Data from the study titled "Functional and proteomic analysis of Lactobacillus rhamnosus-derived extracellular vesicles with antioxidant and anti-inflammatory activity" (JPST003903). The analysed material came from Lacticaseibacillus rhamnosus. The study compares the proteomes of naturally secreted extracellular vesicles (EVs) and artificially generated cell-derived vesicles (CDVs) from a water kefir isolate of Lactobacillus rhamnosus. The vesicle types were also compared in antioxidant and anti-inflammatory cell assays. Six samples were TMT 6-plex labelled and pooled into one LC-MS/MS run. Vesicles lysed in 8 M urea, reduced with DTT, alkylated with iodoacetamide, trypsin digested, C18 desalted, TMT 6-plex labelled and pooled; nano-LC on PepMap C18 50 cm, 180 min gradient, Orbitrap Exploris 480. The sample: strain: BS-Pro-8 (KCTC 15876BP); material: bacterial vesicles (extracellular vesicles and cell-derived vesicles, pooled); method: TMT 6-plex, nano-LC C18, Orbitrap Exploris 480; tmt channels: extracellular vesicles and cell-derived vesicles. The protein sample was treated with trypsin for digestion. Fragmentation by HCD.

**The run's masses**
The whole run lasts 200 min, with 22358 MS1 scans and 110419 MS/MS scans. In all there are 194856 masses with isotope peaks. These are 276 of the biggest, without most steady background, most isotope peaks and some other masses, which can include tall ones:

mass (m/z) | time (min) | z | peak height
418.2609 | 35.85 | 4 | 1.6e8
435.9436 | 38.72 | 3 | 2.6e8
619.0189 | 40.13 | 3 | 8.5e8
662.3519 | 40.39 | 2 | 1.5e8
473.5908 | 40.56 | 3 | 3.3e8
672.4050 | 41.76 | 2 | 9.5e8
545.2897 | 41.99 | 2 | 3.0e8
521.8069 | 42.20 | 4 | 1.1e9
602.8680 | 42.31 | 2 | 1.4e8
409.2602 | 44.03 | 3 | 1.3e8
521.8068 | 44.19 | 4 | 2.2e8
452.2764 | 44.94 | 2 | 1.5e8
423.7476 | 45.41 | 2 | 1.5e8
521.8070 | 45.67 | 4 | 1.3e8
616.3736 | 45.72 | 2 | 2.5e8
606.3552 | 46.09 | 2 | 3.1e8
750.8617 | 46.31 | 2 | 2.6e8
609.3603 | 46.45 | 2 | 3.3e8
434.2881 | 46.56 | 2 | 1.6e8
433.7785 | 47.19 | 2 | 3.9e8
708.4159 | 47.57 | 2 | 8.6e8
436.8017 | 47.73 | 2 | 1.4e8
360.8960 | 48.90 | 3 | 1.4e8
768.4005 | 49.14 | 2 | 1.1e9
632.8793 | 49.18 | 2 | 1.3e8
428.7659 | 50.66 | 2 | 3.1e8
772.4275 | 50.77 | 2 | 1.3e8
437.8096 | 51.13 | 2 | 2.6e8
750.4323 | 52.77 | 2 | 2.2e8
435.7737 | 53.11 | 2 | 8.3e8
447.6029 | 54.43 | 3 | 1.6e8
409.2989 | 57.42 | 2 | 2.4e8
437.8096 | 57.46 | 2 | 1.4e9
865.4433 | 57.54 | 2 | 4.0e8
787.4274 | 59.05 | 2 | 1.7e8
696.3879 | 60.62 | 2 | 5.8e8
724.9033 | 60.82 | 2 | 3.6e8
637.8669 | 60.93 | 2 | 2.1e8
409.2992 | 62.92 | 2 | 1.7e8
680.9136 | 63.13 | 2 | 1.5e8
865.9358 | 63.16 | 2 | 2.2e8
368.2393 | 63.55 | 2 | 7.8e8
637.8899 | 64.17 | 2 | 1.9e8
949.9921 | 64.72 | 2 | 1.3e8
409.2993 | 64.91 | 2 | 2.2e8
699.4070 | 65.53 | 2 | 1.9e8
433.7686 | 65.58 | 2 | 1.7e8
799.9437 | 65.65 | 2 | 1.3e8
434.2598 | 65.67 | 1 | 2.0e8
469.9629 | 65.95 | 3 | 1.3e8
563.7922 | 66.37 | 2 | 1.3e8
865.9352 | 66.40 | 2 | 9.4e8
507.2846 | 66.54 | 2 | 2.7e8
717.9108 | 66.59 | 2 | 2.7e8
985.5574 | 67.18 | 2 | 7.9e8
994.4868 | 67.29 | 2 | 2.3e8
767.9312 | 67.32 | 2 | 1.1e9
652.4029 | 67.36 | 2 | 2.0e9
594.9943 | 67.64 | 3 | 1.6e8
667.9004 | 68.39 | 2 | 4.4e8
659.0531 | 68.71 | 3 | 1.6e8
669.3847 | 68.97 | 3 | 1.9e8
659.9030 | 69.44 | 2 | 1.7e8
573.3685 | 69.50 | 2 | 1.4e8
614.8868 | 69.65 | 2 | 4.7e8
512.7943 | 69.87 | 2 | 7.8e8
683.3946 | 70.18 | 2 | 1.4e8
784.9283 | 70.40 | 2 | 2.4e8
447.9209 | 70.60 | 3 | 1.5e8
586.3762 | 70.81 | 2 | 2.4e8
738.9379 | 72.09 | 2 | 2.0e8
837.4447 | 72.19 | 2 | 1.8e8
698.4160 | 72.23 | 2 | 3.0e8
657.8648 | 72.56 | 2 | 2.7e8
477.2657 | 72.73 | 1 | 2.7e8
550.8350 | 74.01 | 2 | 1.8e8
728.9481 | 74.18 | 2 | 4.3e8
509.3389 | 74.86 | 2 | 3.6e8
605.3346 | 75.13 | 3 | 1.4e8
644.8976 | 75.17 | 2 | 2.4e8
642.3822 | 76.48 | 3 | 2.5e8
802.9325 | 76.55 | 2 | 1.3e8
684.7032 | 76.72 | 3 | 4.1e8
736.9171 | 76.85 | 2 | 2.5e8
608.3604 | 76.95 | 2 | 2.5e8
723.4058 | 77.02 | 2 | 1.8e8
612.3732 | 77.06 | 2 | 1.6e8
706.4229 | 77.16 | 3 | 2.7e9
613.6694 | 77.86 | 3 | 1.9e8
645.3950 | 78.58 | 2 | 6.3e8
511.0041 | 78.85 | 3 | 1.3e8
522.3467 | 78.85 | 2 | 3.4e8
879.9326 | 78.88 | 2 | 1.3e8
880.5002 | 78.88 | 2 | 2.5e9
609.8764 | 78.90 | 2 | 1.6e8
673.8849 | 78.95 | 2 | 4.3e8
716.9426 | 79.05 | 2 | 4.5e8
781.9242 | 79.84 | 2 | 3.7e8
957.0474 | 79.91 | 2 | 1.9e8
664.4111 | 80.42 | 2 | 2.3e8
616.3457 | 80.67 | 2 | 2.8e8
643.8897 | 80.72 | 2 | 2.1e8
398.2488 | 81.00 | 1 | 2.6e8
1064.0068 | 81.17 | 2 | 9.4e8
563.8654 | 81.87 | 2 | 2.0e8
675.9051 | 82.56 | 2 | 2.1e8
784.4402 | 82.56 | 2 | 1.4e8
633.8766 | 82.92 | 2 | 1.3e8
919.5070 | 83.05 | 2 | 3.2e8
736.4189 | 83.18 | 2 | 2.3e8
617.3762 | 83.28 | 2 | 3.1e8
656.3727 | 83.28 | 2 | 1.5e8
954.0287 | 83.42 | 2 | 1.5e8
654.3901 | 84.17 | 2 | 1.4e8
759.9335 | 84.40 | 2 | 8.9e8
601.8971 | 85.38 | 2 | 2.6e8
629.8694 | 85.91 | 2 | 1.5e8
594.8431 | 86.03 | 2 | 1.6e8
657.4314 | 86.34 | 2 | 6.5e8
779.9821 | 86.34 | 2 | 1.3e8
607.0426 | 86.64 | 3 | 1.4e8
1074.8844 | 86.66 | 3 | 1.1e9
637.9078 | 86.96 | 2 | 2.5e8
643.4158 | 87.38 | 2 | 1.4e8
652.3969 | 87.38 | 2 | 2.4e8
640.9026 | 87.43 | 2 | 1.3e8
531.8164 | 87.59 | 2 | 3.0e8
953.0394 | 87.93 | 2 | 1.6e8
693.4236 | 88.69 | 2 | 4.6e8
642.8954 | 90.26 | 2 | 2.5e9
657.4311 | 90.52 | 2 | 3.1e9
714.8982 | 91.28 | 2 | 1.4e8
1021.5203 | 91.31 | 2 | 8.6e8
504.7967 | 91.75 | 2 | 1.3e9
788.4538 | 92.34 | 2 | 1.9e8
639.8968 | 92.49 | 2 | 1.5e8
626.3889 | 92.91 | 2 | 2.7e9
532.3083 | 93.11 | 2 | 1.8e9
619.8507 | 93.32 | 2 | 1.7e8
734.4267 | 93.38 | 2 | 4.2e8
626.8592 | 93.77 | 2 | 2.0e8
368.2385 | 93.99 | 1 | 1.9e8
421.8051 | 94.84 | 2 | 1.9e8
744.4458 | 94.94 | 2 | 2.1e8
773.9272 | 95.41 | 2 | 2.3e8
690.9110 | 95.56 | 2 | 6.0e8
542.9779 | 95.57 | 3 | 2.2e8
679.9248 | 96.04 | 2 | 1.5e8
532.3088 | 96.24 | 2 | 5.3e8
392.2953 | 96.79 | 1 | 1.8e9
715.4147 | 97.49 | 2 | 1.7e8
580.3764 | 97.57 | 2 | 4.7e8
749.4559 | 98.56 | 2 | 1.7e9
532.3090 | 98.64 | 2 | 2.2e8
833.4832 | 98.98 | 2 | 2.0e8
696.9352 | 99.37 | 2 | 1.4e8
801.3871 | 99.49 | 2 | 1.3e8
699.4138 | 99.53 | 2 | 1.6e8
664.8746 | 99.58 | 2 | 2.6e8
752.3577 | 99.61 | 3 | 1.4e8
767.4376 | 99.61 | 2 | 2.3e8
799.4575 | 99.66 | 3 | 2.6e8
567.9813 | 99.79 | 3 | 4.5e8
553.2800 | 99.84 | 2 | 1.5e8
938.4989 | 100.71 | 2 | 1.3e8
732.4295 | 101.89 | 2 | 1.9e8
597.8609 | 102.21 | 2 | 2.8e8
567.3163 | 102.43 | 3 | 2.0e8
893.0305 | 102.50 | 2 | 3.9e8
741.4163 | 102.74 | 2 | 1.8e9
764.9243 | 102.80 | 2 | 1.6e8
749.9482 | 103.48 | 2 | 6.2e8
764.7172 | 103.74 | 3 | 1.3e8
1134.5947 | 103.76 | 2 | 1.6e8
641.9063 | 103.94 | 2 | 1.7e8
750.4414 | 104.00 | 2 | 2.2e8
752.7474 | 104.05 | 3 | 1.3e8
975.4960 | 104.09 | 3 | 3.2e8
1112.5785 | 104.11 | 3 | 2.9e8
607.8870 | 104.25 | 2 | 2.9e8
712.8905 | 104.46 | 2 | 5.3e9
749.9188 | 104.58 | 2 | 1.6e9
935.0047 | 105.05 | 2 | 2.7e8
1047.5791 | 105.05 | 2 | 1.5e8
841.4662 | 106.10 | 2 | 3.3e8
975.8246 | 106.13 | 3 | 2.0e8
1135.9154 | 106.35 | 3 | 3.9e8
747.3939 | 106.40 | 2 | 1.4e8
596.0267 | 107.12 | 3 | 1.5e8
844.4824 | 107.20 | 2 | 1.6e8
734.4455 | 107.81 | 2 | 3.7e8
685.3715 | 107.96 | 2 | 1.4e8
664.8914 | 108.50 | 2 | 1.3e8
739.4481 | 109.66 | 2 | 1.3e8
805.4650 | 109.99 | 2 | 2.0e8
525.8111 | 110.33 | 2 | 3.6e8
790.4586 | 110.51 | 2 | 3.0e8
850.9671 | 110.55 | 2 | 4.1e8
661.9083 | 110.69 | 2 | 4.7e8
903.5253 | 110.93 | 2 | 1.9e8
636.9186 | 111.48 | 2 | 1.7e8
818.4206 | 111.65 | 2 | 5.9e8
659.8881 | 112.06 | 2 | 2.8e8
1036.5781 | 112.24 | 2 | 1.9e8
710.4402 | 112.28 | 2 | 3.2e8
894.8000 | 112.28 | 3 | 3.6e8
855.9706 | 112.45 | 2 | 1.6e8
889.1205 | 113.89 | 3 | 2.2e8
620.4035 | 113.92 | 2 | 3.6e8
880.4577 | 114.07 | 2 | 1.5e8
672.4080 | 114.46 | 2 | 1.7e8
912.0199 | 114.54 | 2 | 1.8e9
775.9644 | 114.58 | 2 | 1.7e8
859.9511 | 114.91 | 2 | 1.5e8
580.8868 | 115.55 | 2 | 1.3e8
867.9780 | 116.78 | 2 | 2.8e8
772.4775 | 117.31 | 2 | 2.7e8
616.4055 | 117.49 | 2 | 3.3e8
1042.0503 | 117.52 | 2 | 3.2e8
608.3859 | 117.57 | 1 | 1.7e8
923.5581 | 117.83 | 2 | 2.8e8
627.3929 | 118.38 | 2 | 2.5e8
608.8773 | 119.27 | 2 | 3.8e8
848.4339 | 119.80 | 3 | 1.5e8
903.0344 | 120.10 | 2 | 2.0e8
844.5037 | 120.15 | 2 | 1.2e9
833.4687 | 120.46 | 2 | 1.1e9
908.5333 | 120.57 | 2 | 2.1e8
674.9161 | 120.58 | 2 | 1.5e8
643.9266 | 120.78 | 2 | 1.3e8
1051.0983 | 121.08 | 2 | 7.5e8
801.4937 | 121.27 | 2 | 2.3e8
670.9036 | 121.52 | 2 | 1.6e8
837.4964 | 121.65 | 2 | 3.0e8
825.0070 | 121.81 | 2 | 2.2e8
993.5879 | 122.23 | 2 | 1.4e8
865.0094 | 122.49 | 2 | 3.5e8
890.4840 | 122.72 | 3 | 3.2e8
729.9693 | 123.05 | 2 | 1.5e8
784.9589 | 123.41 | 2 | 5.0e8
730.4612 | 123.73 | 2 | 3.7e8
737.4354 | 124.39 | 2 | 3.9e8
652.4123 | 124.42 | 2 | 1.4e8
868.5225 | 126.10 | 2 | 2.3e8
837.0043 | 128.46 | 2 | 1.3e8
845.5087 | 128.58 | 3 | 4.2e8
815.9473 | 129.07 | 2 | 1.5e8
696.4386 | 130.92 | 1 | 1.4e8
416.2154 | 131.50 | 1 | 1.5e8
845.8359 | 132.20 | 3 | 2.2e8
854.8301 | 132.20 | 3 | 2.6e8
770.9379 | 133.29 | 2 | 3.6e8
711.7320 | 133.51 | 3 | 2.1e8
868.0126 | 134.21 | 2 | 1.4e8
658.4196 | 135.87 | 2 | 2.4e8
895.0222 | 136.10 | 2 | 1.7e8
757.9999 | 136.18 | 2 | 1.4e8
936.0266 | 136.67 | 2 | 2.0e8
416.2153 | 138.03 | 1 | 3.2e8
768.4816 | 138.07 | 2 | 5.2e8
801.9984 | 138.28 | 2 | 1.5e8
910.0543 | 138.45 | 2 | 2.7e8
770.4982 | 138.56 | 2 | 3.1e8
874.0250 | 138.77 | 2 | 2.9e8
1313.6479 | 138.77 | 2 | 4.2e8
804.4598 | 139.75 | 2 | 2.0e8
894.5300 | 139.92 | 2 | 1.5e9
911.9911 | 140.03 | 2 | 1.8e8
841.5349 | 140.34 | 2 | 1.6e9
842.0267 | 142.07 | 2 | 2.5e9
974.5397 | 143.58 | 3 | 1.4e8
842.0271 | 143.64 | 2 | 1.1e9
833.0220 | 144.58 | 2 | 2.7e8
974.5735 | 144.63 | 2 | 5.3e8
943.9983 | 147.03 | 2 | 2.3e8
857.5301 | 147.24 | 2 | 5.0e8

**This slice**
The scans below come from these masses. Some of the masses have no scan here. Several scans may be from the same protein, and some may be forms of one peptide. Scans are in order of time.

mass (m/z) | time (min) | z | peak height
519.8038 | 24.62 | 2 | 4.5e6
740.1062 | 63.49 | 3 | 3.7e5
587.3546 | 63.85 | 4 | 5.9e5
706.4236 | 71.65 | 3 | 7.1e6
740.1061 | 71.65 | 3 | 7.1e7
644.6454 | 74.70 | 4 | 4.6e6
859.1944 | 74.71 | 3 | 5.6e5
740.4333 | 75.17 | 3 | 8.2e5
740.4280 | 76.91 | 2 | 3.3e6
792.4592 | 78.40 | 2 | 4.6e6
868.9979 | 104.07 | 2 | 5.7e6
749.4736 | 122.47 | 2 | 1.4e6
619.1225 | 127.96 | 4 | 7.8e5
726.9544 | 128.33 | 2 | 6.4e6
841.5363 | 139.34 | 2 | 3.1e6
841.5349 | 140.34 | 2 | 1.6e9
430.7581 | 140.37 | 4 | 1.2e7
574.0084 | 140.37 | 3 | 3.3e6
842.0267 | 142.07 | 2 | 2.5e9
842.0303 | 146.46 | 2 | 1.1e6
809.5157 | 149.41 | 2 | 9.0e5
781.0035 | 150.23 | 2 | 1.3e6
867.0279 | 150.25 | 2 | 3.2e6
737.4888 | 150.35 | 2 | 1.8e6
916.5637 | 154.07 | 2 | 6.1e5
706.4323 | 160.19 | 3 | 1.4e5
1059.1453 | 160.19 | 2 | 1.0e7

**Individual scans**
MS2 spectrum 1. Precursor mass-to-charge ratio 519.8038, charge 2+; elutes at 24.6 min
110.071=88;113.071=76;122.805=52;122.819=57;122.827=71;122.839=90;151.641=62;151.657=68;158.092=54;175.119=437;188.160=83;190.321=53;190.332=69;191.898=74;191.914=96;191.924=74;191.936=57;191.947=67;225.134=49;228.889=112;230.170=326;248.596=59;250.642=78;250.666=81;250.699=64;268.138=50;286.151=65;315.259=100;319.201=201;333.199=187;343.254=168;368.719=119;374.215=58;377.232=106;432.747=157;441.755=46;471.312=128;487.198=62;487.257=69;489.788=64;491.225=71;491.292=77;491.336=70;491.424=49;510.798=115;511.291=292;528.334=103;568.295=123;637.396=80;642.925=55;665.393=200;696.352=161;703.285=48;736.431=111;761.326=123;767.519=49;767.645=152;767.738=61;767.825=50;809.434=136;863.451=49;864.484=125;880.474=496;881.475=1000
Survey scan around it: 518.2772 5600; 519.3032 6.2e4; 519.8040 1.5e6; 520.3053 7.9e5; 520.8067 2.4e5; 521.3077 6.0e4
Best candidate: (tmt)-LQGHAQR, 99%
From: Glyceraldehyde-3-phosphate dehydrogenase (gap, A0A0E3CRJ7)
Explained peaks: imm H at 110.07 | y1-NH3 at 158.09 | y1 at 175.12 | intact tag at 230.17 | y2-NH3 at 286.15 | a1 at 315.26 | b4 2+ at 333.20 | b1 at 343.25 | b5 2+ at 368.72 | y3 at 374.22 | b6 2+ at 432.75 | b2 at 471.31 | precursor-H2O 2+ at 510.80 | precursor-NH3 2+ at 511.29 | b3 at 528.33 | y5 at 568.30 | a4 at 637.40 | b4 at 665.39 | y6 at 696.35 | b5 at 736.43 | b6 at 864.48

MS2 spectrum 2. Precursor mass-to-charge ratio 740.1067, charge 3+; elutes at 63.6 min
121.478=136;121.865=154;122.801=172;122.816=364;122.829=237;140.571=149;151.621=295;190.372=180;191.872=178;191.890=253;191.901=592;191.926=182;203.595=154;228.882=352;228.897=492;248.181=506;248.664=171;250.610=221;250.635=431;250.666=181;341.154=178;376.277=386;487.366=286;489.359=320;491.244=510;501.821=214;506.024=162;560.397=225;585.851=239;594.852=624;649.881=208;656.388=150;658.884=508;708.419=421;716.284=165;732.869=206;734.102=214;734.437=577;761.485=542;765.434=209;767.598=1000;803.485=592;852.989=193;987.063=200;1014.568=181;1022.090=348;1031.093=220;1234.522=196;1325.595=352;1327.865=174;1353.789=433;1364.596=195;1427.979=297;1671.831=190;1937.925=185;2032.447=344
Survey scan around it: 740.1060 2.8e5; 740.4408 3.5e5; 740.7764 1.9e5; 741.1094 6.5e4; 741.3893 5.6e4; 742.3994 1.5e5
Best candidate: (tmt)-TK(tmt)NVTADQVNEAIK(tmt), 99%
From: Glyceraldehyde-3-phosphate dehydrogenase (gap, A0A0E3CRJ7)
Explained peaks: y1 at 376.28 | y2 at 489.36 | b5 2+ at 501.82 | y3 at 560.40 | b7-H2O 2+ at 585.85 | b7 2+ at 594.85 | b8-H2O 2+ at 649.88 | b8 2+ at 658.88 | b9 2+ at 708.42 | precursor-H2O 3+ at 734.10 | precursor-NH3 3+ at 734.44 | b10 2+ at 765.43 | y5 at 803.49

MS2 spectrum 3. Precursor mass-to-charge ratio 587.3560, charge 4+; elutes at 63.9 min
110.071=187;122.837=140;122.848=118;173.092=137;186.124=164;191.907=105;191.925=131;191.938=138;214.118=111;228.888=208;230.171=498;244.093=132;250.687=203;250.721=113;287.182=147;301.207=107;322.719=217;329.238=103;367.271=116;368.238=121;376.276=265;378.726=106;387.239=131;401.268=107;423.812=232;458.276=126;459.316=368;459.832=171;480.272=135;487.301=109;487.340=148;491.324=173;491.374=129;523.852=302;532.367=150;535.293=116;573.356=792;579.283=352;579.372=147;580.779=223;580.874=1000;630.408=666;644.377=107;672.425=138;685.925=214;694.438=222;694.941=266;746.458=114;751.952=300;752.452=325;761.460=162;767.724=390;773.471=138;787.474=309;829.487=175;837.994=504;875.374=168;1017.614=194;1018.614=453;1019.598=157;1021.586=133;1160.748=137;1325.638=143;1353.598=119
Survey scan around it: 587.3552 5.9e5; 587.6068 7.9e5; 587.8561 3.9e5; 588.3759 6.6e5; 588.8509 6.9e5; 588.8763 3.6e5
Best candidate: TK(tmt)NVTADQVNEAIK(tmt)K(tmt), 99%
From: Glyceraldehyde-3-phosphate dehydrogenase (gap, A0A0E3CRJ7)
Explained peaks: internal-TA at 173.09 | internal-NV-CO at 186.12 | internal-NV at 214.12 | intact tag at 230.17 | internal-DQ at 244.09 | b3 2+ at 287.18 | y2 2+ at 367.27 | y1 at 376.28 | b5-NH3 2+ at 378.73 | b5 2+ at 387.24 | y3 2+ at 423.81 | b2 at 459.32 | b7 2+ at 480.27 | y5 2+ at 523.85 | b8-H2O 2+ at 535.29 | b3 at 573.36 | y6 2+ at 580.87 | y7 2+ at 630.41 | b4 at 672.43 | y8-NH3 2+ at 685.93 | y8 2+ at 694.44 | y8 2+ 13C at 694.94 | y9 2+ at 751.95 | y9 2+ 13C at 752.45 | b5 at 773.47 | y10 2+ at 787.47 | y11-NH3 2+ at 829.49 | y11 2+ at 837.99 | y6 at 1160.75

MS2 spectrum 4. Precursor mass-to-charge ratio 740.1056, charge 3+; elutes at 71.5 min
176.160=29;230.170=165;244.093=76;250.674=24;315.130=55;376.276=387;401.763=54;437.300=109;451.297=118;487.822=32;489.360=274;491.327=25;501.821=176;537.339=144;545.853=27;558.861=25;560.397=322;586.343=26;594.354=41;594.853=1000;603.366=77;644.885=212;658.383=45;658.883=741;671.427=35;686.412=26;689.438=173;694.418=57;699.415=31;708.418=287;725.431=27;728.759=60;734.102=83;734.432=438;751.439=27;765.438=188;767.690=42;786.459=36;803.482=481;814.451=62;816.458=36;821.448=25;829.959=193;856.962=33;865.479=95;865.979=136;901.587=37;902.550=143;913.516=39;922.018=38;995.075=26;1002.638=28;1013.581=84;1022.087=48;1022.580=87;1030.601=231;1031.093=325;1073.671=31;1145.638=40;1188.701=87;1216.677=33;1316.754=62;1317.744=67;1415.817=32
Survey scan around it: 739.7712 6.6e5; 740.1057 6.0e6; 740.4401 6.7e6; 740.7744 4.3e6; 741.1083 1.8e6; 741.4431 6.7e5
Same precursor as scan 2, but 8 min later. Shared peaks include that scan's b7 2+, b8 2+, b9 2+, b10 2+, y1, y2, y3 and y5.
Best candidate: (tmt)-TK(tmt)NVTADQVNEAIK(tmt), 99%
From: Glyceraldehyde-3-phosphate dehydrogenase (gap, A0A0E3CRJ7)
Explained peaks: intact tag at 230.17 | internal-DQ at 244.09 | internal-ADQ at 315.13 | y1 at 376.28 | b3 2+ at 401.76 | b4 2+ at 451.30 | y2 at 489.36 | b5 2+ at 501.82 | b6 2+ at 537.34 | y3 at 560.40 | b7-NH3 2+ at 586.34 | b7 2+ at 594.85 | b8 2+ at 658.88 | y4-H2O at 671.43 | y4 at 689.44 | b9-H2O 2+ at 699.42 | b9 2+ at 708.42 | precursor-H2O 3+ at 734.10 | precursor-NH3 3+ at 734.43 | b10 2+ at 765.44 | y5-NH3 at 786.46 | y5 at 803.48 | b11-NH3 2+ at 821.45 | b11 2+ at 829.96 | b12-NH3 2+ at 856.96 | b12 2+ at 865.48 | b12 2+ 13C at 865.98 | b4 at 901.59 | y6 at 902.55 | b13 2+ at 922.02 | b5 at 1002.64 | y7-NH3 at 1013.58 | y7 at 1030.60 | b6 at 1073.67 | y8 at 1145.64 | b7 at 1188.70 | y9 at 1216.68 | b8 at 1316.75 | b9 at 1415.82

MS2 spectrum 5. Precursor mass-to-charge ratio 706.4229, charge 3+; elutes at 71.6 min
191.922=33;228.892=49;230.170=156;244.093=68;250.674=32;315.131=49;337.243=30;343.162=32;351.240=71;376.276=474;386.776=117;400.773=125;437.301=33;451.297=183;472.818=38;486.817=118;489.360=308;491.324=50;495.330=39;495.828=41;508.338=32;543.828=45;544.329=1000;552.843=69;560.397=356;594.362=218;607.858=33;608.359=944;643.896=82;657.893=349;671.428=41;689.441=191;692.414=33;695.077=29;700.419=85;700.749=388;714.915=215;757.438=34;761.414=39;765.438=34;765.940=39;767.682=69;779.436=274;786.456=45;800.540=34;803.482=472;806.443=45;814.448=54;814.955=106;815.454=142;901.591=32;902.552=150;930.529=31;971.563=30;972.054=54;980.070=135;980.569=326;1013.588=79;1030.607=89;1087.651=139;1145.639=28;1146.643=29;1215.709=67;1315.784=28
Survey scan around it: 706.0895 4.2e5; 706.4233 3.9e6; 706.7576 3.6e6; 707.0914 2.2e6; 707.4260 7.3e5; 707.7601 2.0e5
Compared with scan 4, this peptide measures about 101.05 Da lighter. The two peak together, so the shorter may have broken off the longer in the ion source. Recurring here: scan 4's y1, y2, y3, y4, y5, y6, y7 and y8. Shifted by that mass, divided by the ion's charge: that scan's b3 2+ to 351.24 (b2 2+ here), b4 to 800.54 (b3 here), b4 2+ to 400.77 (b3 2+ here), b5 to 901.59 (b4 here), b5 2+ to 451.30 (b4 2+ here).
Best candidate: (tmt)-K(tmt)NVTADQVNEAIK(tmt), 99%
From: Glyceraldehyde-3-phosphate dehydrogenase (gap, A0A0E3CRJ7)
Explained peaks: intact tag at 230.17 | internal-DQ at 244.09 | internal-ADQ at 315.13 | internal-DQV at 343.16 | b2 2+ at 351.24 | y1 at 376.28 | b3 2+ at 400.77 | b4 2+ at 451.30 | b5 2+ at 486.82 | y2 at 489.36 | b6 2+ at 544.33 | y3 at 560.40 | b7 2+ at 608.36 | b8 2+ at 657.89 | y4-H2O at 671.43 | y4 at 689.44 | precursor-H2O 3+ at 700.42 | precursor-NH3 3+ at 700.75 | b9 2+ at 714.92 | b10 2+ at 779.44 | y5-NH3 at 786.46 | b3 at 800.54 | y5 at 803.48 | b11-NH3 2+ at 806.44 | b11 2+ at 814.96 | b11 2+ 13C at 815.45 | b4 at 901.59 | y6 at 902.55 | y7-NH3 at 1013.59 | y7 at 1030.61 | b6 at 1087.65 | y8 at 1145.64 | y8 13C at 1146.64 | b7 at 1215.71

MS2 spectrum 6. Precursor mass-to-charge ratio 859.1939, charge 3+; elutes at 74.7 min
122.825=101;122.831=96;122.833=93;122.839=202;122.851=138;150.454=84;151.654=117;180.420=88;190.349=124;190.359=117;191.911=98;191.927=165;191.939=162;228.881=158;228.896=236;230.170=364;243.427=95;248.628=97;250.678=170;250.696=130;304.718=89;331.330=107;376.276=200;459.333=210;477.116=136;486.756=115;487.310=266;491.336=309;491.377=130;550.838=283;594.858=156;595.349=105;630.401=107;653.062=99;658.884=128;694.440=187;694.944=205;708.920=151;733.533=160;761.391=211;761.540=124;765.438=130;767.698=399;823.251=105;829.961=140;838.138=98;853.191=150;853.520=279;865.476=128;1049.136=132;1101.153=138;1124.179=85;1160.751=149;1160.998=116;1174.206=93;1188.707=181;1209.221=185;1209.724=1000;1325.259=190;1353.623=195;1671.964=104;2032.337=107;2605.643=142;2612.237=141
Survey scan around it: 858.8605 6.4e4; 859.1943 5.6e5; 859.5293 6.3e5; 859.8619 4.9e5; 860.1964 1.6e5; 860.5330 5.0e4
Against scan 3, the neutral mass is about 229.16 Da heavier. Shared peaks include that scan's y1, y6, y7 2+ and y8 2+. Shifted by that mass, divided by the ion's charge: scan 3's b7 2+ to 594.86.
Best candidate: (tmt)-TK(tmt)NVTADQVNEAIK(tmt)K(tmt), 99%
From: Glyceraldehyde-3-phosphate dehydrogenase (gap, A0A0E3CRJ7)
Explained peaks: intact tag at 230.17 | y1 at 376.28 | y4 2+ at 459.33 | b7 2+ at 594.86 | y7 2+ at 630.40 | b8 2+ at 658.88 | y8 2+ at 694.44 | y8 2+ 13C at 694.94 | y2 at 733.53 | b10 2+ at 765.44 | b11 2+ at 829.96 | precursor-H2O 3+ at 853.19 | precursor-NH3 3+ at 853.52 | b12 2+ at 865.48 | y6 at 1160.75 | b7 at 1188.71

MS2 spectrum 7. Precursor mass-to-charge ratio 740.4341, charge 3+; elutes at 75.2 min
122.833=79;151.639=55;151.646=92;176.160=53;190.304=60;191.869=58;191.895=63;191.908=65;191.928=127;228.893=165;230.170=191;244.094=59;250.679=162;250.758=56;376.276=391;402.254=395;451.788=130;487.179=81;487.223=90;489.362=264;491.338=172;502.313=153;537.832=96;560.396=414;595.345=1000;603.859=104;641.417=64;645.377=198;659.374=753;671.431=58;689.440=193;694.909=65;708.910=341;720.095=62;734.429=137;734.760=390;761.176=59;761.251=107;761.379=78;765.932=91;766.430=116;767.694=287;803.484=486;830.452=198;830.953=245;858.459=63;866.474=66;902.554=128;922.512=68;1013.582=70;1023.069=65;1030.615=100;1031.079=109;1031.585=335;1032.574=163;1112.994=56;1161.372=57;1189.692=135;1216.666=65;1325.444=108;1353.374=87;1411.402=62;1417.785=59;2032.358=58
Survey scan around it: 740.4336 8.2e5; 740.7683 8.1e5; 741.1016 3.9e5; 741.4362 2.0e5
Relative to scan 2, the neutral mass is about 0.98 Da heavier. The peaks in common include that scan's y1, y2, y3 and y5. Moved by the same mass, divided by the ion's charge: scan 2's b5 2+ to 502.31, b7 2+ to 595.35, b8 2+ to 659.37, b9 2+ to 708.91, b10 2+ to 765.93.
Best candidate: (tmt)-TK(tmt)N(deam)VTADQVNEAIK(tmt), 98%
From: Glyceraldehyde-3-phosphate dehydrogenase (gap, A0A0E3CRJ7)
Explained peaks: intact tag at 230.17 | internal-DQ at 244.09 | y1 at 376.28 | b3 2+ at 402.25 | b4 2+ at 451.79 | y2 at 489.36 | b5 2+ at 502.31 | b6 2+ at 537.83 | y3 at 560.40 | b7 2+ at 595.35 | b8 2+ at 659.37 | y4-H2O at 671.43 | y4 at 689.44 | b9 2+ at 708.91 | precursor-H2O 3+ at 734.43 | precursor-NH3 3+ at 734.76 | b10 2+ at 765.93 | b10 2+ 13C at 766.43 | y5 at 803.48 | b11 2+ at 830.45 | b11 2+ 13C at 830.95 | b13 2+ at 922.51 | y7-NH3 at 1013.58 | y7 at 1030.62 | b7 at 1189.69 | y9 at 1216.67

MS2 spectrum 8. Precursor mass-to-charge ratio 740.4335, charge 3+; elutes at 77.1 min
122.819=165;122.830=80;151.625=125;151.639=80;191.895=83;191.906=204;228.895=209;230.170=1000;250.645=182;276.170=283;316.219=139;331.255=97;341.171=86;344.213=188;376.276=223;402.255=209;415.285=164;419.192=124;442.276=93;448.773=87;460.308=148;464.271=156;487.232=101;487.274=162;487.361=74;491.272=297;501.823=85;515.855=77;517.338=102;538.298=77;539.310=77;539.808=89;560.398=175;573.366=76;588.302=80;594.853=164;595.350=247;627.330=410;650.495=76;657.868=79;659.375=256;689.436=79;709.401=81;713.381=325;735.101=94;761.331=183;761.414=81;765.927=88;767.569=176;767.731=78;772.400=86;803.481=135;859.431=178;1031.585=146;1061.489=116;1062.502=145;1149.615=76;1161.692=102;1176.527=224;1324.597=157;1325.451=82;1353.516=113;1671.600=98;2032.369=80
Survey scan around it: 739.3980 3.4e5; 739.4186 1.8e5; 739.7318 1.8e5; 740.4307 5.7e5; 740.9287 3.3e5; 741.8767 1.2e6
Same precursor as scan 7, but 2 min later. A modification may sit on another residue here, which would move the fragments between the two sites. Shared peaks include that scan's b8 2+, b10 2+, y1, y3, y4 and y5.
Best candidate: (tmt)-TK(tmt)NVTADQ(deam)VNEAIK(tmt), 85%; alternatively (tmt)-TK(tmt)N(deam)VTADQVNEAIK(tmt), 5%
Too few site-determining ions to place the modification firmly.
From: Glyceraldehyde-3-phosphate dehydrogenase (gap, A0A0E3CRJ7)
Explained peaks, assuming the first: intact tag at 230.17 | y1 at 376.28 | b5 2+ at 501.82 | y3 at 560.40 | b7 2+ at 594.85 | b8 2+ at 659.38 | y4 at 689.44 | y11 2+ at 709.40 | b10 2+ at 765.93 | y5 at 803.48 | y7 at 1031.59

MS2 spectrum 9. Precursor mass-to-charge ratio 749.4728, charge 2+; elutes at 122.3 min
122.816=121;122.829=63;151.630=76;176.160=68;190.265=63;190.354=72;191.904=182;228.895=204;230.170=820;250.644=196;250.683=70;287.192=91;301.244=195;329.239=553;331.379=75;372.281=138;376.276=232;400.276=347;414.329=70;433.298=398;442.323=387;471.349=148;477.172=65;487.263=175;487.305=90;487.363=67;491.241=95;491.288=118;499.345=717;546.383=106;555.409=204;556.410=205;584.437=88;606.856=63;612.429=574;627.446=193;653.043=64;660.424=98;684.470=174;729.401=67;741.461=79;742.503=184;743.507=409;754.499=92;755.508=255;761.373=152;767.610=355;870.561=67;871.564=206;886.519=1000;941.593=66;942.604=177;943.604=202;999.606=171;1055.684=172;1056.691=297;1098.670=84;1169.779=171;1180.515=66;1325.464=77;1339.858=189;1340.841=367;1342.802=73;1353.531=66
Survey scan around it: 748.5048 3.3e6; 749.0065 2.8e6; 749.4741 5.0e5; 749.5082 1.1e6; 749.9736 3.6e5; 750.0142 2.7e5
Best candidate: (tmt)-GLVIPELNGK(tmt), 98%
From: Glyceraldehyde-3-phosphate dehydrogenase (gap, A0A0E3CRJ7)
Explained peaks: intact tag at 230.17 | b1 at 287.19 | a2 at 372.28 | y1 at 376.28 | b2 at 400.28 | y2 at 433.30 | a3 at 471.35 | b3 at 499.35 | a4 at 584.44 | b4 at 612.43 | y4 at 660.42 | y6 at 886.52 | y7 at 999.61 | y8 at 1098.67

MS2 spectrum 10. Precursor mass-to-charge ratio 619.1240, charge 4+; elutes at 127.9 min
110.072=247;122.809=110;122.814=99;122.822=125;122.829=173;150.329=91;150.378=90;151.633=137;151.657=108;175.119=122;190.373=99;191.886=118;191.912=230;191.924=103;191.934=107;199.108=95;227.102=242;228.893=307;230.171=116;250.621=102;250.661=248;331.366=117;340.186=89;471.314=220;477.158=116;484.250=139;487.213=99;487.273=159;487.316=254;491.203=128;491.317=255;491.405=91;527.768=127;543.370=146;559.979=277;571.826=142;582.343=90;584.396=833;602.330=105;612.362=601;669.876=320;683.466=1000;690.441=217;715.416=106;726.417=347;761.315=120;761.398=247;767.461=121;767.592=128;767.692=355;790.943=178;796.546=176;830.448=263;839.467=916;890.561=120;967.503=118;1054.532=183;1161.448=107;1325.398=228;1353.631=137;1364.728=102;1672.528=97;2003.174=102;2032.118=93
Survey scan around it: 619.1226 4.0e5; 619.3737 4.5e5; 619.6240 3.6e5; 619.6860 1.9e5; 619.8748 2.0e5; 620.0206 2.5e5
Best candidate: (tmt)-AIGLVIPELN(deam)GK(tmt)LQGHAQR, 98%
From: Glyceraldehyde-3-phosphate dehydrogenase (gap, A0A0E3CRJ7)
Explained peaks: imm H at 110.07 | y1 at 175.12 | internal-PE-CO at 199.11 | internal-PE at 227.10 | intact tag at 230.17 | internal-IPE at 340.19 | b3 at 471.31 | y13 3+ at 559.98 | b4 at 584.40 | y9 2+ at 612.36 | y10 2+ at 669.88 | b5 at 683.47 | y11 2+ at 726.42 | y12 2+ at 790.94 | b6 at 796.55 | y13 2+ at 839.47 | y16 at 2003.17

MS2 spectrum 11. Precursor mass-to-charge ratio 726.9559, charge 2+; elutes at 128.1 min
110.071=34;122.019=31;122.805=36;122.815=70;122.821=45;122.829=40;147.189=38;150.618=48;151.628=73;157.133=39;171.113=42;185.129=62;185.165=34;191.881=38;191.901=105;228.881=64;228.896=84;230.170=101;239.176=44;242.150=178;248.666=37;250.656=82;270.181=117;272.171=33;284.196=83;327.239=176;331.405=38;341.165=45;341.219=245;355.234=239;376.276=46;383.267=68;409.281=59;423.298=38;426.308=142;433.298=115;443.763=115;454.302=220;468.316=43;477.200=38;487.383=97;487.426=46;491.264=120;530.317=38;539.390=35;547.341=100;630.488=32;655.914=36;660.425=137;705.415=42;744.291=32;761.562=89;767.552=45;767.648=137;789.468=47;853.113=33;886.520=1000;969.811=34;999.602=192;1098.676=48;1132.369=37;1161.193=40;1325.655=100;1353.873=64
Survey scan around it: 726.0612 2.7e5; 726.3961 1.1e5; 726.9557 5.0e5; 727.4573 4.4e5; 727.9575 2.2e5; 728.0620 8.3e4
Relative to scan 9, this peptide measures about 45.03 Da lighter. Shared peaks include that scan's y1, y2, y4, y6, y7 and y8. Moved by the same mass: that scan's b2 to 355.23 (b4 here), b3 to 454.30 (b5 here).
Best candidate: AIGLVIPELNGK(tmt), 99%
From: Glyceraldehyde-3-phosphate dehydrogenase (gap, A0A0E3CRJ7)
Explained peaks: a2 at 157.13 | internal-IG at 171.11 | b2 at 185.13 | intact tag at 230.17 | b3 at 242.15 | internal-GLV at 270.18 | internal-IGL at 284.20 | a4 at 327.24 | b4 at 355.23 | y1 at 376.28 | internal-IGLV at 383.27 | internal-LVIP at 423.30 | a5 at 426.31 | y2 at 433.30 | y6 2+ at 443.76 | b5 at 454.30 | y3-NH3 at 530.32 | y3 at 547.34 | y4 at 660.43 | y5 at 789.47 | y6 at 886.52 | y7 at 999.60 | y8 at 1098.68

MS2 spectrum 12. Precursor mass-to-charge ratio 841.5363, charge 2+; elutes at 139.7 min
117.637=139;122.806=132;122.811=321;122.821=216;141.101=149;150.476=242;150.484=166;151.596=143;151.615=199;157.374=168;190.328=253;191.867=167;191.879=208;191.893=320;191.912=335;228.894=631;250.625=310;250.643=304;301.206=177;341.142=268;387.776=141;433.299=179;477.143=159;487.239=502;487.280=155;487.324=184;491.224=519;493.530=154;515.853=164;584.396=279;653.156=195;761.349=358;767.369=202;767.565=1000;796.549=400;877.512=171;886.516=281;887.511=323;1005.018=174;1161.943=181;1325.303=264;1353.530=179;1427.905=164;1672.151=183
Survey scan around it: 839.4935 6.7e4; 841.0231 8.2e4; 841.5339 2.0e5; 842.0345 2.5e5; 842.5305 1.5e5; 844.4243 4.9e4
Relative to scan 11, the neutral mass is about 229.16 Da heavier. The peaks in common include scan 11's y2 and y6. Moved by the same mass: scan 11's b4 to 584.40.
Best candidate: (tmt)-AIGLVIPELNGK(tmt), 90%
From: Glyceraldehyde-3-phosphate dehydrogenase (gap, A0A0E3CRJ7)
Explained peaks: b1 at 301.21 | y2 at 433.30 | b4 at 584.40 | b6 at 796.55 | y6 at 886.52

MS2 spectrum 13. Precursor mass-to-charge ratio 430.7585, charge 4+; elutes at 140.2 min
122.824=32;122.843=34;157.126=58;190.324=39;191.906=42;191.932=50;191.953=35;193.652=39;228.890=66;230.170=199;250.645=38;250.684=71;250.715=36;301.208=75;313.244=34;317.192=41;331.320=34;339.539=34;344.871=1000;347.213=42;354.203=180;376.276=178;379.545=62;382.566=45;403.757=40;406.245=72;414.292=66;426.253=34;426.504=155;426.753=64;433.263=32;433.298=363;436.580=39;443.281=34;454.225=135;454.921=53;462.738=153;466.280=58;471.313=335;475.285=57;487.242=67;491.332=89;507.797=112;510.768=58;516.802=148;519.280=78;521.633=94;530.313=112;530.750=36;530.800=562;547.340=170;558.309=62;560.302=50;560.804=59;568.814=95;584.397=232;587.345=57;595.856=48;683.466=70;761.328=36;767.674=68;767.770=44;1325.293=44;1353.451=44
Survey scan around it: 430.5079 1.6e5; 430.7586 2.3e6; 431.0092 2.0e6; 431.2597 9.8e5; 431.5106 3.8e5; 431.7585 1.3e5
Against scan 12, this peptide measures about 37.95 Da heavier. Shared peaks include that scan's b1, b4 and y2.
Best candidate: (tmt)-AIGLVIPELNGK(tmt) plus a calcium ion in place of two protons (+37.947 Da), site not determined, 90%
From: Glyceraldehyde-3-phosphate dehydrogenase (gap, A0A0E3CRJ7)
Explained peaks: intact tag at 230.17 | b1 at 301.21 | y1 at 376.28 | b2 at 414.29 | precursor-H2O 4+ at 426.25 | precursor-NH3 4+ at 426.50 | precursor-NH3 4+ 13C at 426.75 | y2 at 433.30 | y6-NH3 2+ at 454.23 | y6 2+ at 462.74 | b3 at 471.31 | y7-NH3 2+ at 510.77 | y7 2+ at 519.28 | y3-NH3 at 530.31 | y3 at 547.34 | y8-NH3 2+ at 560.30 | y8-NH3 2+ 13C at 560.80 | y8 2+ at 568.81 | b4 at 584.40 | b5 at 683.47

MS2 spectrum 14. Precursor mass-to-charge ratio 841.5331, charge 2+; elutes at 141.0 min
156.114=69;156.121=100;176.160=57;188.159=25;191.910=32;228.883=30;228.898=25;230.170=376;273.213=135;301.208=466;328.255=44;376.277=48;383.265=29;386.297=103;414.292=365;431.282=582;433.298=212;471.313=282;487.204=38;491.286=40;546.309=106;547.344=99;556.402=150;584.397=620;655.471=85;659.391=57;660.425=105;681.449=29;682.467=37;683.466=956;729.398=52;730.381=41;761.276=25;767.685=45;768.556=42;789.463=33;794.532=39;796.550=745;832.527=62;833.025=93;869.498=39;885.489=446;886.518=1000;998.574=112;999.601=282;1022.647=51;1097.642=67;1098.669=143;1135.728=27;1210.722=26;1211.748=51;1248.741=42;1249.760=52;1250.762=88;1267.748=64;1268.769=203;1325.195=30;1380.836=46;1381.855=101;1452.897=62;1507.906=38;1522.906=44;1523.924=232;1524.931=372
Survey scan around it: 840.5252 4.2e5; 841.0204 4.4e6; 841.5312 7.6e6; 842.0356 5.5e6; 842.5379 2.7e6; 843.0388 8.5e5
The same precursor as scan 12. Shared peaks include scan 12's b1, b4, b6, y2 and y6.
Best candidate: (tmt)-AIGLVIPELNGK(tmt), 99%
From: Glyceraldehyde-3-phosphate dehydrogenase (gap, A0A0E3CRJ7)
Explained peaks: intact tag at 230.17 | a1 at 273.21 | b1 at 301.21 | y1 at 376.28 | internal-IGLV at 383.27 | a2 at 386.30 | b2 at 414.29 | y2 at 433.30 | b3 at 471.31 | y3 at 547.34 | a4 at 556.40 | b4 at 584.40 | a5 at 655.47 | y4 at 660.43 | b5 at 683.47 | a6 at 768.56 | y5 at 789.46 | b6 at 796.55 | precursor-H2O 2+ at 832.53 | precursor-NH3 2+ at 833.03 | y6-NH3 at 869.50 | y6 at 886.52 | y7 at 999.60 | b8 at 1022.65 | y8 at 1098.67 | b9 at 1135.73 | y9 at 1211.75 | b10 at 1249.76 | y10-H2O at 1250.76 | y10 at 1268.77 | y11 at 1381.86

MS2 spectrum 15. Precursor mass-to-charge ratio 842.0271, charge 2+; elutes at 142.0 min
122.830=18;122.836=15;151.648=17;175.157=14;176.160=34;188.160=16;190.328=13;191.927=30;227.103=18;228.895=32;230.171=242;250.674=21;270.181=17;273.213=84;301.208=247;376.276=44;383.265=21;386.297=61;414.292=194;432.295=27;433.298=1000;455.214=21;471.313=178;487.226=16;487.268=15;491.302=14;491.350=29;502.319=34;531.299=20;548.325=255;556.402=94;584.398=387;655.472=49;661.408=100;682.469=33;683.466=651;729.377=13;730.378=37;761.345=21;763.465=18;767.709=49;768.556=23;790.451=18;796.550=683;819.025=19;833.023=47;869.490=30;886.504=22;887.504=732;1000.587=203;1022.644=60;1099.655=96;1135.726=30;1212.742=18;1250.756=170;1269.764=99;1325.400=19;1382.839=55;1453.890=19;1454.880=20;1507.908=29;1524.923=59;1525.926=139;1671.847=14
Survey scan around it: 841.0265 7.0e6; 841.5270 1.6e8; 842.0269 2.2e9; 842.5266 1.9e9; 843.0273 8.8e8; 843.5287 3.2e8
Compared with scan 12, this peptide measures about 0.98 Da heavier. Shared peaks include that scan's b1, b4, b6 and y2. Shifted by that mass: that scan's y6 to 887.50.
Best candidate: (tmt)-AIGLVIPELN(deam)GK(tmt), 99%
From: Glyceraldehyde-3-phosphate dehydrogenase (gap, A0A0E3CRJ7)
Explained peaks: internal-PE at 227.10 | intact tag at 230.17 | internal-GLV at 270.18 | a1 at 273.21 | b1 at 301.21 | y1 at 376.28 | internal-IGLV at 383.27 | a2 at 386.30 | b2 at 414.29 | y2 at 433.30 | internal-PELN(deam) at 455.21 | b3 at 471.31 | y3-NH3 at 531.30 | y3 at 548.33 | a4 at 556.40 | b4 at 584.40 | a5 at 655.47 | y4 at 661.41 | b5 at 683.47 | a6 at 768.56 | y5 at 790.45 | b6 at 796.55 | precursor-H2O 2+ at 833.02 | y6-H2O at 869.49 | y6 at 887.50 | y7 at 1000.59 | b8 at 1022.64 | y8 at 1099.66 | b9 at 1135.73 | y9 at 1212.74 | b10 at 1250.76 | y10 at 1269.76 | y11 at 1382.84

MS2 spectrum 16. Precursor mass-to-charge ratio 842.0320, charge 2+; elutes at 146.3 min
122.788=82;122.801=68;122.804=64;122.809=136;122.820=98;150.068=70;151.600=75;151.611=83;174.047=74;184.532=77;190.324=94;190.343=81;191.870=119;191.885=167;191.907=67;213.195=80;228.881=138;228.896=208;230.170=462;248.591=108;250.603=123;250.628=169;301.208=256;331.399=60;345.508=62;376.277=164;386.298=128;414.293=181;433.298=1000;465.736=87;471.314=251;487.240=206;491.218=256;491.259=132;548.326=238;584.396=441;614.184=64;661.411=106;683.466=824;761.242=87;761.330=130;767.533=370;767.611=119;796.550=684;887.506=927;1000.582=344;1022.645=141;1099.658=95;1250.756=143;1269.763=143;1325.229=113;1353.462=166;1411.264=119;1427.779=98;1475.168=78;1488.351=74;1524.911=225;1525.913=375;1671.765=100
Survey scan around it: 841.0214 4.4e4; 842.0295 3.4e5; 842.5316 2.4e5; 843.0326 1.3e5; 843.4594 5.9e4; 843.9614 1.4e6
The same precursor as scan 15, but 4 min later. Shared peaks include scan 15's y1, y2, y3, y4, y6, y7, y8 and y10.
Best candidate: (tmt)-AIGLVIPELN(deam)GK(tmt), 99%
From: Glyceraldehyde-3-phosphate dehydrogenase (gap, A0A0E3CRJ7)
Explained peaks: intact tag at 230.17 | b1 at 301.21 | y1 at 376.28 | a2 at 386.30 | b2 at 414.29 | y2 at 433.30 | b3 at 471.31 | y3 at 548.33 | b4 at 584.40 | y4 at 661.41 | b5 at 683.47 | b6 at 796.55 | y6 at 887.51 | y7 at 1000.58 | b8 at 1022.65 | y8 at 1099.66 | b10 at 1250.76 | y10 at 1269.76

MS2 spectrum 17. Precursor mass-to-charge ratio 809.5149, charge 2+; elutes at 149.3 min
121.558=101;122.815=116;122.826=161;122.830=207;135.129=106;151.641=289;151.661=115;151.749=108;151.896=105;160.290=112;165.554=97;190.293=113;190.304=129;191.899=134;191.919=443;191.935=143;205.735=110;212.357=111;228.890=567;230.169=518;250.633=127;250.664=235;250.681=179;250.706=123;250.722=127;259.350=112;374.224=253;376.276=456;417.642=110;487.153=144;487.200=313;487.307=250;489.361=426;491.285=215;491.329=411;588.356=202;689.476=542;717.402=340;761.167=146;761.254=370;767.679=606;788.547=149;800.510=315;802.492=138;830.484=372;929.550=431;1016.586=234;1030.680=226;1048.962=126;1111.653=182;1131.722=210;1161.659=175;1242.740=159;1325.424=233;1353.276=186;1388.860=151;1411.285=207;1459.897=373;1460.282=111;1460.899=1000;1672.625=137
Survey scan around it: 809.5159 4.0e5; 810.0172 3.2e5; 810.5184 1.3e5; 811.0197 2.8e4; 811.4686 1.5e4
Best candidate: (tmt)-GSLTELVSILK(tmt), 99%
From: Glyceraldehyde-3-phosphate dehydrogenase (gap, A0A0E3CRJ7)
Explained peaks: intact tag at 230.17 | b2 at 374.22 | y1 at 376.28 | b3 at 487.31 | y2 at 489.36 | b4 at 588.36 | y4 at 689.48 | b5 at 717.40 | y5 at 788.55 | precursor-H2O 2+ at 800.51 | a6 at 802.49 | b6 at 830.48 | b7 at 929.55 | b8 at 1016.59 | y7 at 1030.68 | b9-H2O at 1111.65 | y8 at 1131.72 | b10 at 1242.74

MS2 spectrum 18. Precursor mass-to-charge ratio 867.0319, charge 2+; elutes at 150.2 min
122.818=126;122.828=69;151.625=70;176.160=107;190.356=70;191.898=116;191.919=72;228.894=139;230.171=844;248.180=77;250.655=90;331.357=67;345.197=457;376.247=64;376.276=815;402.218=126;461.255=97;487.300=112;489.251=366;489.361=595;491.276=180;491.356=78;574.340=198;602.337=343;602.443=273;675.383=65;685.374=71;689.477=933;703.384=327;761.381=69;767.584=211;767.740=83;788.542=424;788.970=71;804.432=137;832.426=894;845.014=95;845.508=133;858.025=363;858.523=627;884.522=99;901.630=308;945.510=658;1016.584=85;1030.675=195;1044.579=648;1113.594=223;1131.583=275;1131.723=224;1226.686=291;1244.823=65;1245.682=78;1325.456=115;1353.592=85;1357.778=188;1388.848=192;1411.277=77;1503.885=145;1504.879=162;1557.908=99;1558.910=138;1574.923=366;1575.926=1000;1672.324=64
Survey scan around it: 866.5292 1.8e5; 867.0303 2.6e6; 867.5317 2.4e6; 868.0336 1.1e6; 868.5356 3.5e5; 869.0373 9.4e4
Relative to scan 17, this peptide measures about 115.03 Da heavier. The peaks in common include scan 17's y1, y2, y4, y5, y7 and y8. Moved by the same mass: scan 17's b2 to 489.25 (b3 here), b3 to 602.34 (b4 here), b4 to 703.38 (b5 here), b5 to 832.43 (b6 here), b6 to 945.51 (b7 here).
Best candidate: (tmt)-DGSLTELVSILK(tmt), 99%
From: Glyceraldehyde-3-phosphate dehydrogenase (gap, A0A0E3CRJ7)
Explained peaks: intact tag at 230.17 | b1 at 345.20 | y1 at 376.28 | b2 at 402.22 | a3 at 461.26 | b3 at 489.25 | y2 at 489.36 | a4 at 574.34 | b4 at 602.34 | y3 at 602.44 | b5-H2O at 685.37 | y4 at 689.48 | b5 at 703.38 | y5 at 788.54 | a6 at 804.43 | b6 at 832.43 | precursor-H2O 2+ at 858.03 | precursor-H2O 2+ 13C at 858.52 | y6 at 901.63 | b7 at 945.51 | a8 at 1016.58 | y7 at 1030.68 | b8 at 1044.58 | b9-H2O at 1113.59 | y8 at 1131.72 | b10-H2O at 1226.69 | b11 at 1357.78 | y11 at 1388.85

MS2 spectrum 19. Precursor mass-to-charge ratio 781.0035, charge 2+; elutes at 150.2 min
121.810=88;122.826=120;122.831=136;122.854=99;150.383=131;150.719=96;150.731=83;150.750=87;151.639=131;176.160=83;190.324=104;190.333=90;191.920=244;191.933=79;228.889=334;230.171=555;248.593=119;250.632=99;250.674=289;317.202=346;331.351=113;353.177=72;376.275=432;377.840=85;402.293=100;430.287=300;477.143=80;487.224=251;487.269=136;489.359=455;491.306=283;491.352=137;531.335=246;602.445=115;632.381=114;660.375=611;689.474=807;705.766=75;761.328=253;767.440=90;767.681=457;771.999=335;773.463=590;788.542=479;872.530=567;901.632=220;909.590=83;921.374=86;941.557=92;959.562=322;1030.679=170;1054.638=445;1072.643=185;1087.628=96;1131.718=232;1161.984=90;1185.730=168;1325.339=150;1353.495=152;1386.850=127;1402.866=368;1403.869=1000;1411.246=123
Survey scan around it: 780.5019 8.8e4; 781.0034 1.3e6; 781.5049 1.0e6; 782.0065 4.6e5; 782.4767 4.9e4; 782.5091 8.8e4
Compared with scan 17, the neutral mass is about 57.02 Da lighter. Recurring here: scan 17's y1, y2, y4, y5, y7 and y8. Moved by the same mass: that scan's b2 to 317.20 (b1 here), b3 to 430.29 (b2 here), b4 to 531.34 (b3 here), b5 to 660.38 (b4 here), b6 to 773.46 (b5 here).
Best candidate: (tmt)-SLTELVSILK(tmt), 99%
From: Glyceraldehyde-3-phosphate dehydrogenase (gap, A0A0E3CRJ7)
Explained peaks: intact tag at 230.17 | b1 at 317.20 | y1 at 376.28 | a2 at 402.29 | b2 at 430.29 | y2 at 489.36 | b3 at 531.34 | y3 at 602.45 | a4 at 632.38 | b4 at 660.38 | y4 at 689.47 | precursor-H2O 2+ at 772.00 | b5 at 773.46 | y5 at 788.54 | b6 at 872.53 | y6 at 901.63 | b7-H2O at 941.56 | b7 at 959.56 | y7 at 1030.68 | b8-H2O at 1054.64 | b8 at 1072.64 | y8 at 1131.72 | b9 at 1185.73

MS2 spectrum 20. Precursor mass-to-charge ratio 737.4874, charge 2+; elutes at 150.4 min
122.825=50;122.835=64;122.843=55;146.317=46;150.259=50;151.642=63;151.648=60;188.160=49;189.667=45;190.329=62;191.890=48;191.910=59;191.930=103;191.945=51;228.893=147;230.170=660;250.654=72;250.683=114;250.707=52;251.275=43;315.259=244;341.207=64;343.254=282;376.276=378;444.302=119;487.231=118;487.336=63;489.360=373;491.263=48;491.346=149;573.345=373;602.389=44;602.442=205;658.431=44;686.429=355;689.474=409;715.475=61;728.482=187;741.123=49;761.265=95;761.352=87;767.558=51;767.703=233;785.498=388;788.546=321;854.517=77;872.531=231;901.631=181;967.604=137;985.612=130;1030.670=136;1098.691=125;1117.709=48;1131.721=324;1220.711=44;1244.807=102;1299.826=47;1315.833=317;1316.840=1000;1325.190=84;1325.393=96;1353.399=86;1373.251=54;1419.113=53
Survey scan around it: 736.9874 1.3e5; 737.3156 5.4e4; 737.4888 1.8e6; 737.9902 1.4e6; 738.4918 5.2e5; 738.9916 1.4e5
Compared with scan 19, this peptide measures about 87.03 Da lighter. The peaks in common include scan 19's y1, y2, y3, y4, y5, y6, y7 and y8. Moved by the same mass: that scan's b2 to 343.25 (b1 here), b3 to 444.30 (b2 here), b4 to 573.35 (b3 here), b5 to 686.43 (b4 here), b6 to 785.50 (b5 here).
Best candidate: (tmt)-LTELVSILK(tmt), 99%
From: Glyceraldehyde-3-phosphate dehydrogenase (gap, A0A0E3CRJ7)
Explained peaks: intact tag at 230.17 | a1 at 315.26 | b1 at 343.25 | y1 at 376.28 | b2 at 444.30 | y2 at 489.36 | b3 at 573.35 | y3 at 602.44 | a4 at 658.43 | b4 at 686.43 | y4 at 689.47 | precursor-H2O 2+ at 728.48 | b5 at 785.50 | y5 at 788.55 | b6-H2O at 854.52 | b6 at 872.53 | y6 at 901.63 | b7-H2O at 967.60 | b7 at 985.61 | y7 at 1030.67 | b8 at 1098.69 | y8 at 1131.72

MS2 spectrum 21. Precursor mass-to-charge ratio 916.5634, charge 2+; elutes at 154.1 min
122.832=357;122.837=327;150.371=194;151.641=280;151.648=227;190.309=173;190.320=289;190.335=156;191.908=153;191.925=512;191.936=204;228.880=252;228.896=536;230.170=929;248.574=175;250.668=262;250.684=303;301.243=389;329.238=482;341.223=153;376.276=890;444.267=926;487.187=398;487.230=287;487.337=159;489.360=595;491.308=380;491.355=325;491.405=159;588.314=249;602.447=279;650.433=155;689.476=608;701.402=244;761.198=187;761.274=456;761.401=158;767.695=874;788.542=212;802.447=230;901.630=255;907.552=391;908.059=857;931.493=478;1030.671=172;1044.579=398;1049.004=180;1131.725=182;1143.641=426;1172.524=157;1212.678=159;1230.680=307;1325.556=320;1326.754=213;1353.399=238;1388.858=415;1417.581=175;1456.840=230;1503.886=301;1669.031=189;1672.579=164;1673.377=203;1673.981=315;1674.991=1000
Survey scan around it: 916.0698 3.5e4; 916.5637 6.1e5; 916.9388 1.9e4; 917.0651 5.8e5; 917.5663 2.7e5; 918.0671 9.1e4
Against scan 18, this peptide measures about 99.06 Da heavier. Shared peaks include scan 18's y2, y3, y4, y5, y6, y7, y8 and y11. Moved by the same mass: scan 18's b1 to 444.27 (b2 here), b3 to 588.31 (b4 here), b4 to 701.40 (b5 here), b5 to 802.45 (b6 here), b6 to 931.49 (b7 here).
Best candidate: (tmt)-VDGSLTELVSILK(tmt), 99%
From: Glyceraldehyde-3-phosphate dehydrogenase (gap, A0A0E3CRJ7)
Explained peaks: intact tag at 230.17 | a1 at 301.24 | b1 at 329.24 | y1 at 376.28 | b2 at 444.27 | y2 at 489.36 | b4 at 588.31 | y3 at 602.45 | y4 at 689.48 | b5 at 701.40 | y5 at 788.54 | b6 at 802.45 | y6 at 901.63 | precursor-H2O 2+ at 907.55 | precursor-NH3 2+ at 908.06 | b7 at 931.49 | y7 at 1030.67 | b8 at 1044.58 | y8 at 1131.73 | b9 at 1143.64 | b10-H2O at 1212.68 | b10 at 1230.68 | y11 at 1388.86 | b12 at 1456.84 | y12 at 1503.89

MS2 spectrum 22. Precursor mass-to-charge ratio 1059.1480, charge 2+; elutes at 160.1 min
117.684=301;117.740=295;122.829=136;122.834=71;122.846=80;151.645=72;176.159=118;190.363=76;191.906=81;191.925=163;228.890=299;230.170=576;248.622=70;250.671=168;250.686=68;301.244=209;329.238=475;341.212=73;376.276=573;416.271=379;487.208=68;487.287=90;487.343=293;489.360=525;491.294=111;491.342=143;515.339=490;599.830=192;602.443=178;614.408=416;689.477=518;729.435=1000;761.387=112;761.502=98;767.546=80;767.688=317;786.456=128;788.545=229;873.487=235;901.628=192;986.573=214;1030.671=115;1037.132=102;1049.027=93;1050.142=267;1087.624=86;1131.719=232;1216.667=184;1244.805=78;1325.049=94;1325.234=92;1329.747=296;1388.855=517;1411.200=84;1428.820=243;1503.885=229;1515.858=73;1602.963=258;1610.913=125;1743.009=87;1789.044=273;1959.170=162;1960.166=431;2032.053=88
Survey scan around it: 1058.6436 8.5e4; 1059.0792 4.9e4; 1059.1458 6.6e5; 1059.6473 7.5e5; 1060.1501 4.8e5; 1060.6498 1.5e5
Compared with scan 21, this peptide measures about 285.17 Da heavier. Shared peaks include scan 21's y3, y4, y5, y6, y7, y8, y11 and y12. Moved by the same mass: that scan's b2 to 729.44 (b5 here), b4 to 873.49 (b7 here), b5 to 986.57 (b8 here), b6 to 1087.62 (b9 here), b7 to 1216.67 (b10 here).
Best candidate: (tmt)-VSVVDGSLTELVSILK(tmt), 99%
From: Glyceraldehyde-3-phosphate dehydrogenase (gap, A0A0E3CRJ7)
Explained peaks: intact tag at 230.17 | a1 at 301.24 | b1 at 329.24 | y1 at 376.28 | b2 at 416.27 | a3 at 487.34 | y2 at 489.36 | b3 at 515.34 | y3 at 602.44 | b4 at 614.41 | y4 at 689.48 | b5 at 729.44 | b6 at 786.46 | y5 at 788.55 | b7 at 873.49 | y6 at 901.63 | b8 at 986.57 | y7 at 1030.67 | precursor-H2O 2+ at 1050.14 | b9 at 1087.62 | y8 at 1131.72 | b10 at 1216.67 | y9 at 1244.81 | b11 at 1329.75 | y11 at 1388.86 | b12 at 1428.82 | y12 at 1503.89 | b13 at 1515.86 | y13 at 1602.96 | b14-H2O at 1610.91 | y15 at 1789.04

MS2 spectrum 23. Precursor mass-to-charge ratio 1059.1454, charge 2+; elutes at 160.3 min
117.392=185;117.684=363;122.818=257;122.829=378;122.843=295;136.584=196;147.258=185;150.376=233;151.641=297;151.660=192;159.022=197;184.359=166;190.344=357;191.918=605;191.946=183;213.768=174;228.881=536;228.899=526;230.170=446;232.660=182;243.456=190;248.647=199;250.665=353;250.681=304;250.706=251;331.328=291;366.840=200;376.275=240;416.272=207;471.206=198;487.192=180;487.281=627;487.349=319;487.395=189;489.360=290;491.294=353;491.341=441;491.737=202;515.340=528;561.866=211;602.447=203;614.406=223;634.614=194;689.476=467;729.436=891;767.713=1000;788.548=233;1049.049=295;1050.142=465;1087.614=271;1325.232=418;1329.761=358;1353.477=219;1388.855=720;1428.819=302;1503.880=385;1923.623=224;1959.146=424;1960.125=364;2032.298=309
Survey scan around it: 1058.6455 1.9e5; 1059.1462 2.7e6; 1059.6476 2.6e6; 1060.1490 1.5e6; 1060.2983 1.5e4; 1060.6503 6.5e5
Same precursor as scan 22 and at about the same time. The peaks in common include scan 22's b12, y1, y2, y3, y4, y5, y11 and y12.
Best candidate: (tmt)-VSVVDGSLTELVSILK(tmt), 99%
From: Glyceraldehyde-3-phosphate dehydrogenase (gap, A0A0E3CRJ7)
Explained peaks: intact tag at 230.17 | y1 at 376.28 | b2 at 416.27 | a3 at 487.35 | y2 at 489.36 | b3 at 515.34 | y3 at 602.45 | b4 at 614.41 | y4 at 689.48 | b5 at 729.44 | y5 at 788.55 | precursor-H2O 2+ at 1050.14 | b9 at 1087.61 | b11 at 1329.76 | y11 at 1388.86 | b12 at 1428.82 | y12 at 1503.88

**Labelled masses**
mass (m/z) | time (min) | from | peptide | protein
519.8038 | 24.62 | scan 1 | (tmt)-LQGHAQR | gap
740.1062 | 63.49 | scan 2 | (tmt)-TK(tmt)NVTADQVNEAIK(tmt) | gap
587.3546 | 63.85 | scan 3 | TK(tmt)NVTADQVNEAIK(tmt)K(tmt) | gap
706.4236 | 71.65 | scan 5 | (tmt)-K(tmt)NVTADQVNEAIK(tmt) | gap
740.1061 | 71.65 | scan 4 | (tmt)-TK(tmt)NVTADQVNEAIK(tmt) | gap
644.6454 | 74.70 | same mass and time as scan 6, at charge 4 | (tmt)-TK(tmt)NVTADQVNEAIK(tmt)K(tmt) | gap
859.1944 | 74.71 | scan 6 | (tmt)-TK(tmt)NVTADQVNEAIK(tmt)K(tmt) | gap
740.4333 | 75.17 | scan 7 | (tmt)-TK(tmt)N(deam)VTADQVNEAIK(tmt) | gap
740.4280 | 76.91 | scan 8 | (tmt)-TK(tmt)NVTADQ(deam)VNEAIK(tmt) (site uncertain) | gap
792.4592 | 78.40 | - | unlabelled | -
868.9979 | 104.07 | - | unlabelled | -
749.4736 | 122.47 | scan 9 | (tmt)-GLVIPELNGK(tmt) | gap
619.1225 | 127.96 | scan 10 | (tmt)-AIGLVIPELN(deam)GK(tmt)LQGHAQR | gap
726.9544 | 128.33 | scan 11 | AIGLVIPELNGK(tmt) | gap
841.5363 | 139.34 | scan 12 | (tmt)-AIGLVIPELNGK(tmt) | gap
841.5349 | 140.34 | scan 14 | (tmt)-AIGLVIPELNGK(tmt) | gap
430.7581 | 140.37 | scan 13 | (tmt)-AIGLVIPELNGK(tmt) with a calcium ion in place of two protons (+37.947 Da) (unlocalised) | gap
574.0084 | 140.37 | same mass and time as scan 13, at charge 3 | (tmt)-AIGLVIPELNGK(tmt) and a calcium ion in place of two protons (+37.947 Da), position not fixed by the fragments | gap
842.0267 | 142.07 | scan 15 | (tmt)-AIGLVIPELN(deam)GK(tmt) | gap
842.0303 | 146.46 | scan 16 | (tmt)-AIGLVIPELN(deam)GK(tmt) | gap
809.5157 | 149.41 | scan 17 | (tmt)-GSLTELVSILK(tmt) | gap
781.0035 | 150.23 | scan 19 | (tmt)-SLTELVSILK(tmt) | gap
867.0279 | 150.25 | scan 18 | (tmt)-DGSLTELVSILK(tmt) | gap
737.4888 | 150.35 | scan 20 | (tmt)-LTELVSILK(tmt) | gap
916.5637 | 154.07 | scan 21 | (tmt)-VDGSLTELVSILK(tmt) | gap
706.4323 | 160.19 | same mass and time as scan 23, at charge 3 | (tmt)-VSVVDGSLTELVSILK(tmt) | gap
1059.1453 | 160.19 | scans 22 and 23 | (tmt)-VSVVDGSLTELVSILK(tmt) | gap

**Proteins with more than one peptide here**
- Scans 1, 2, 3, 4, 5, 6, 7, 8, 9, 10, 11, 12, 13, 14, 15, 16, 17, 18, 19, 20, 21, 22 and 23: 13 peptides of Glyceraldehyde-3-phosphate dehydrogenase (gap, A0A0E3CRJ7). These scans cover residues 220-269 of its 340 residues.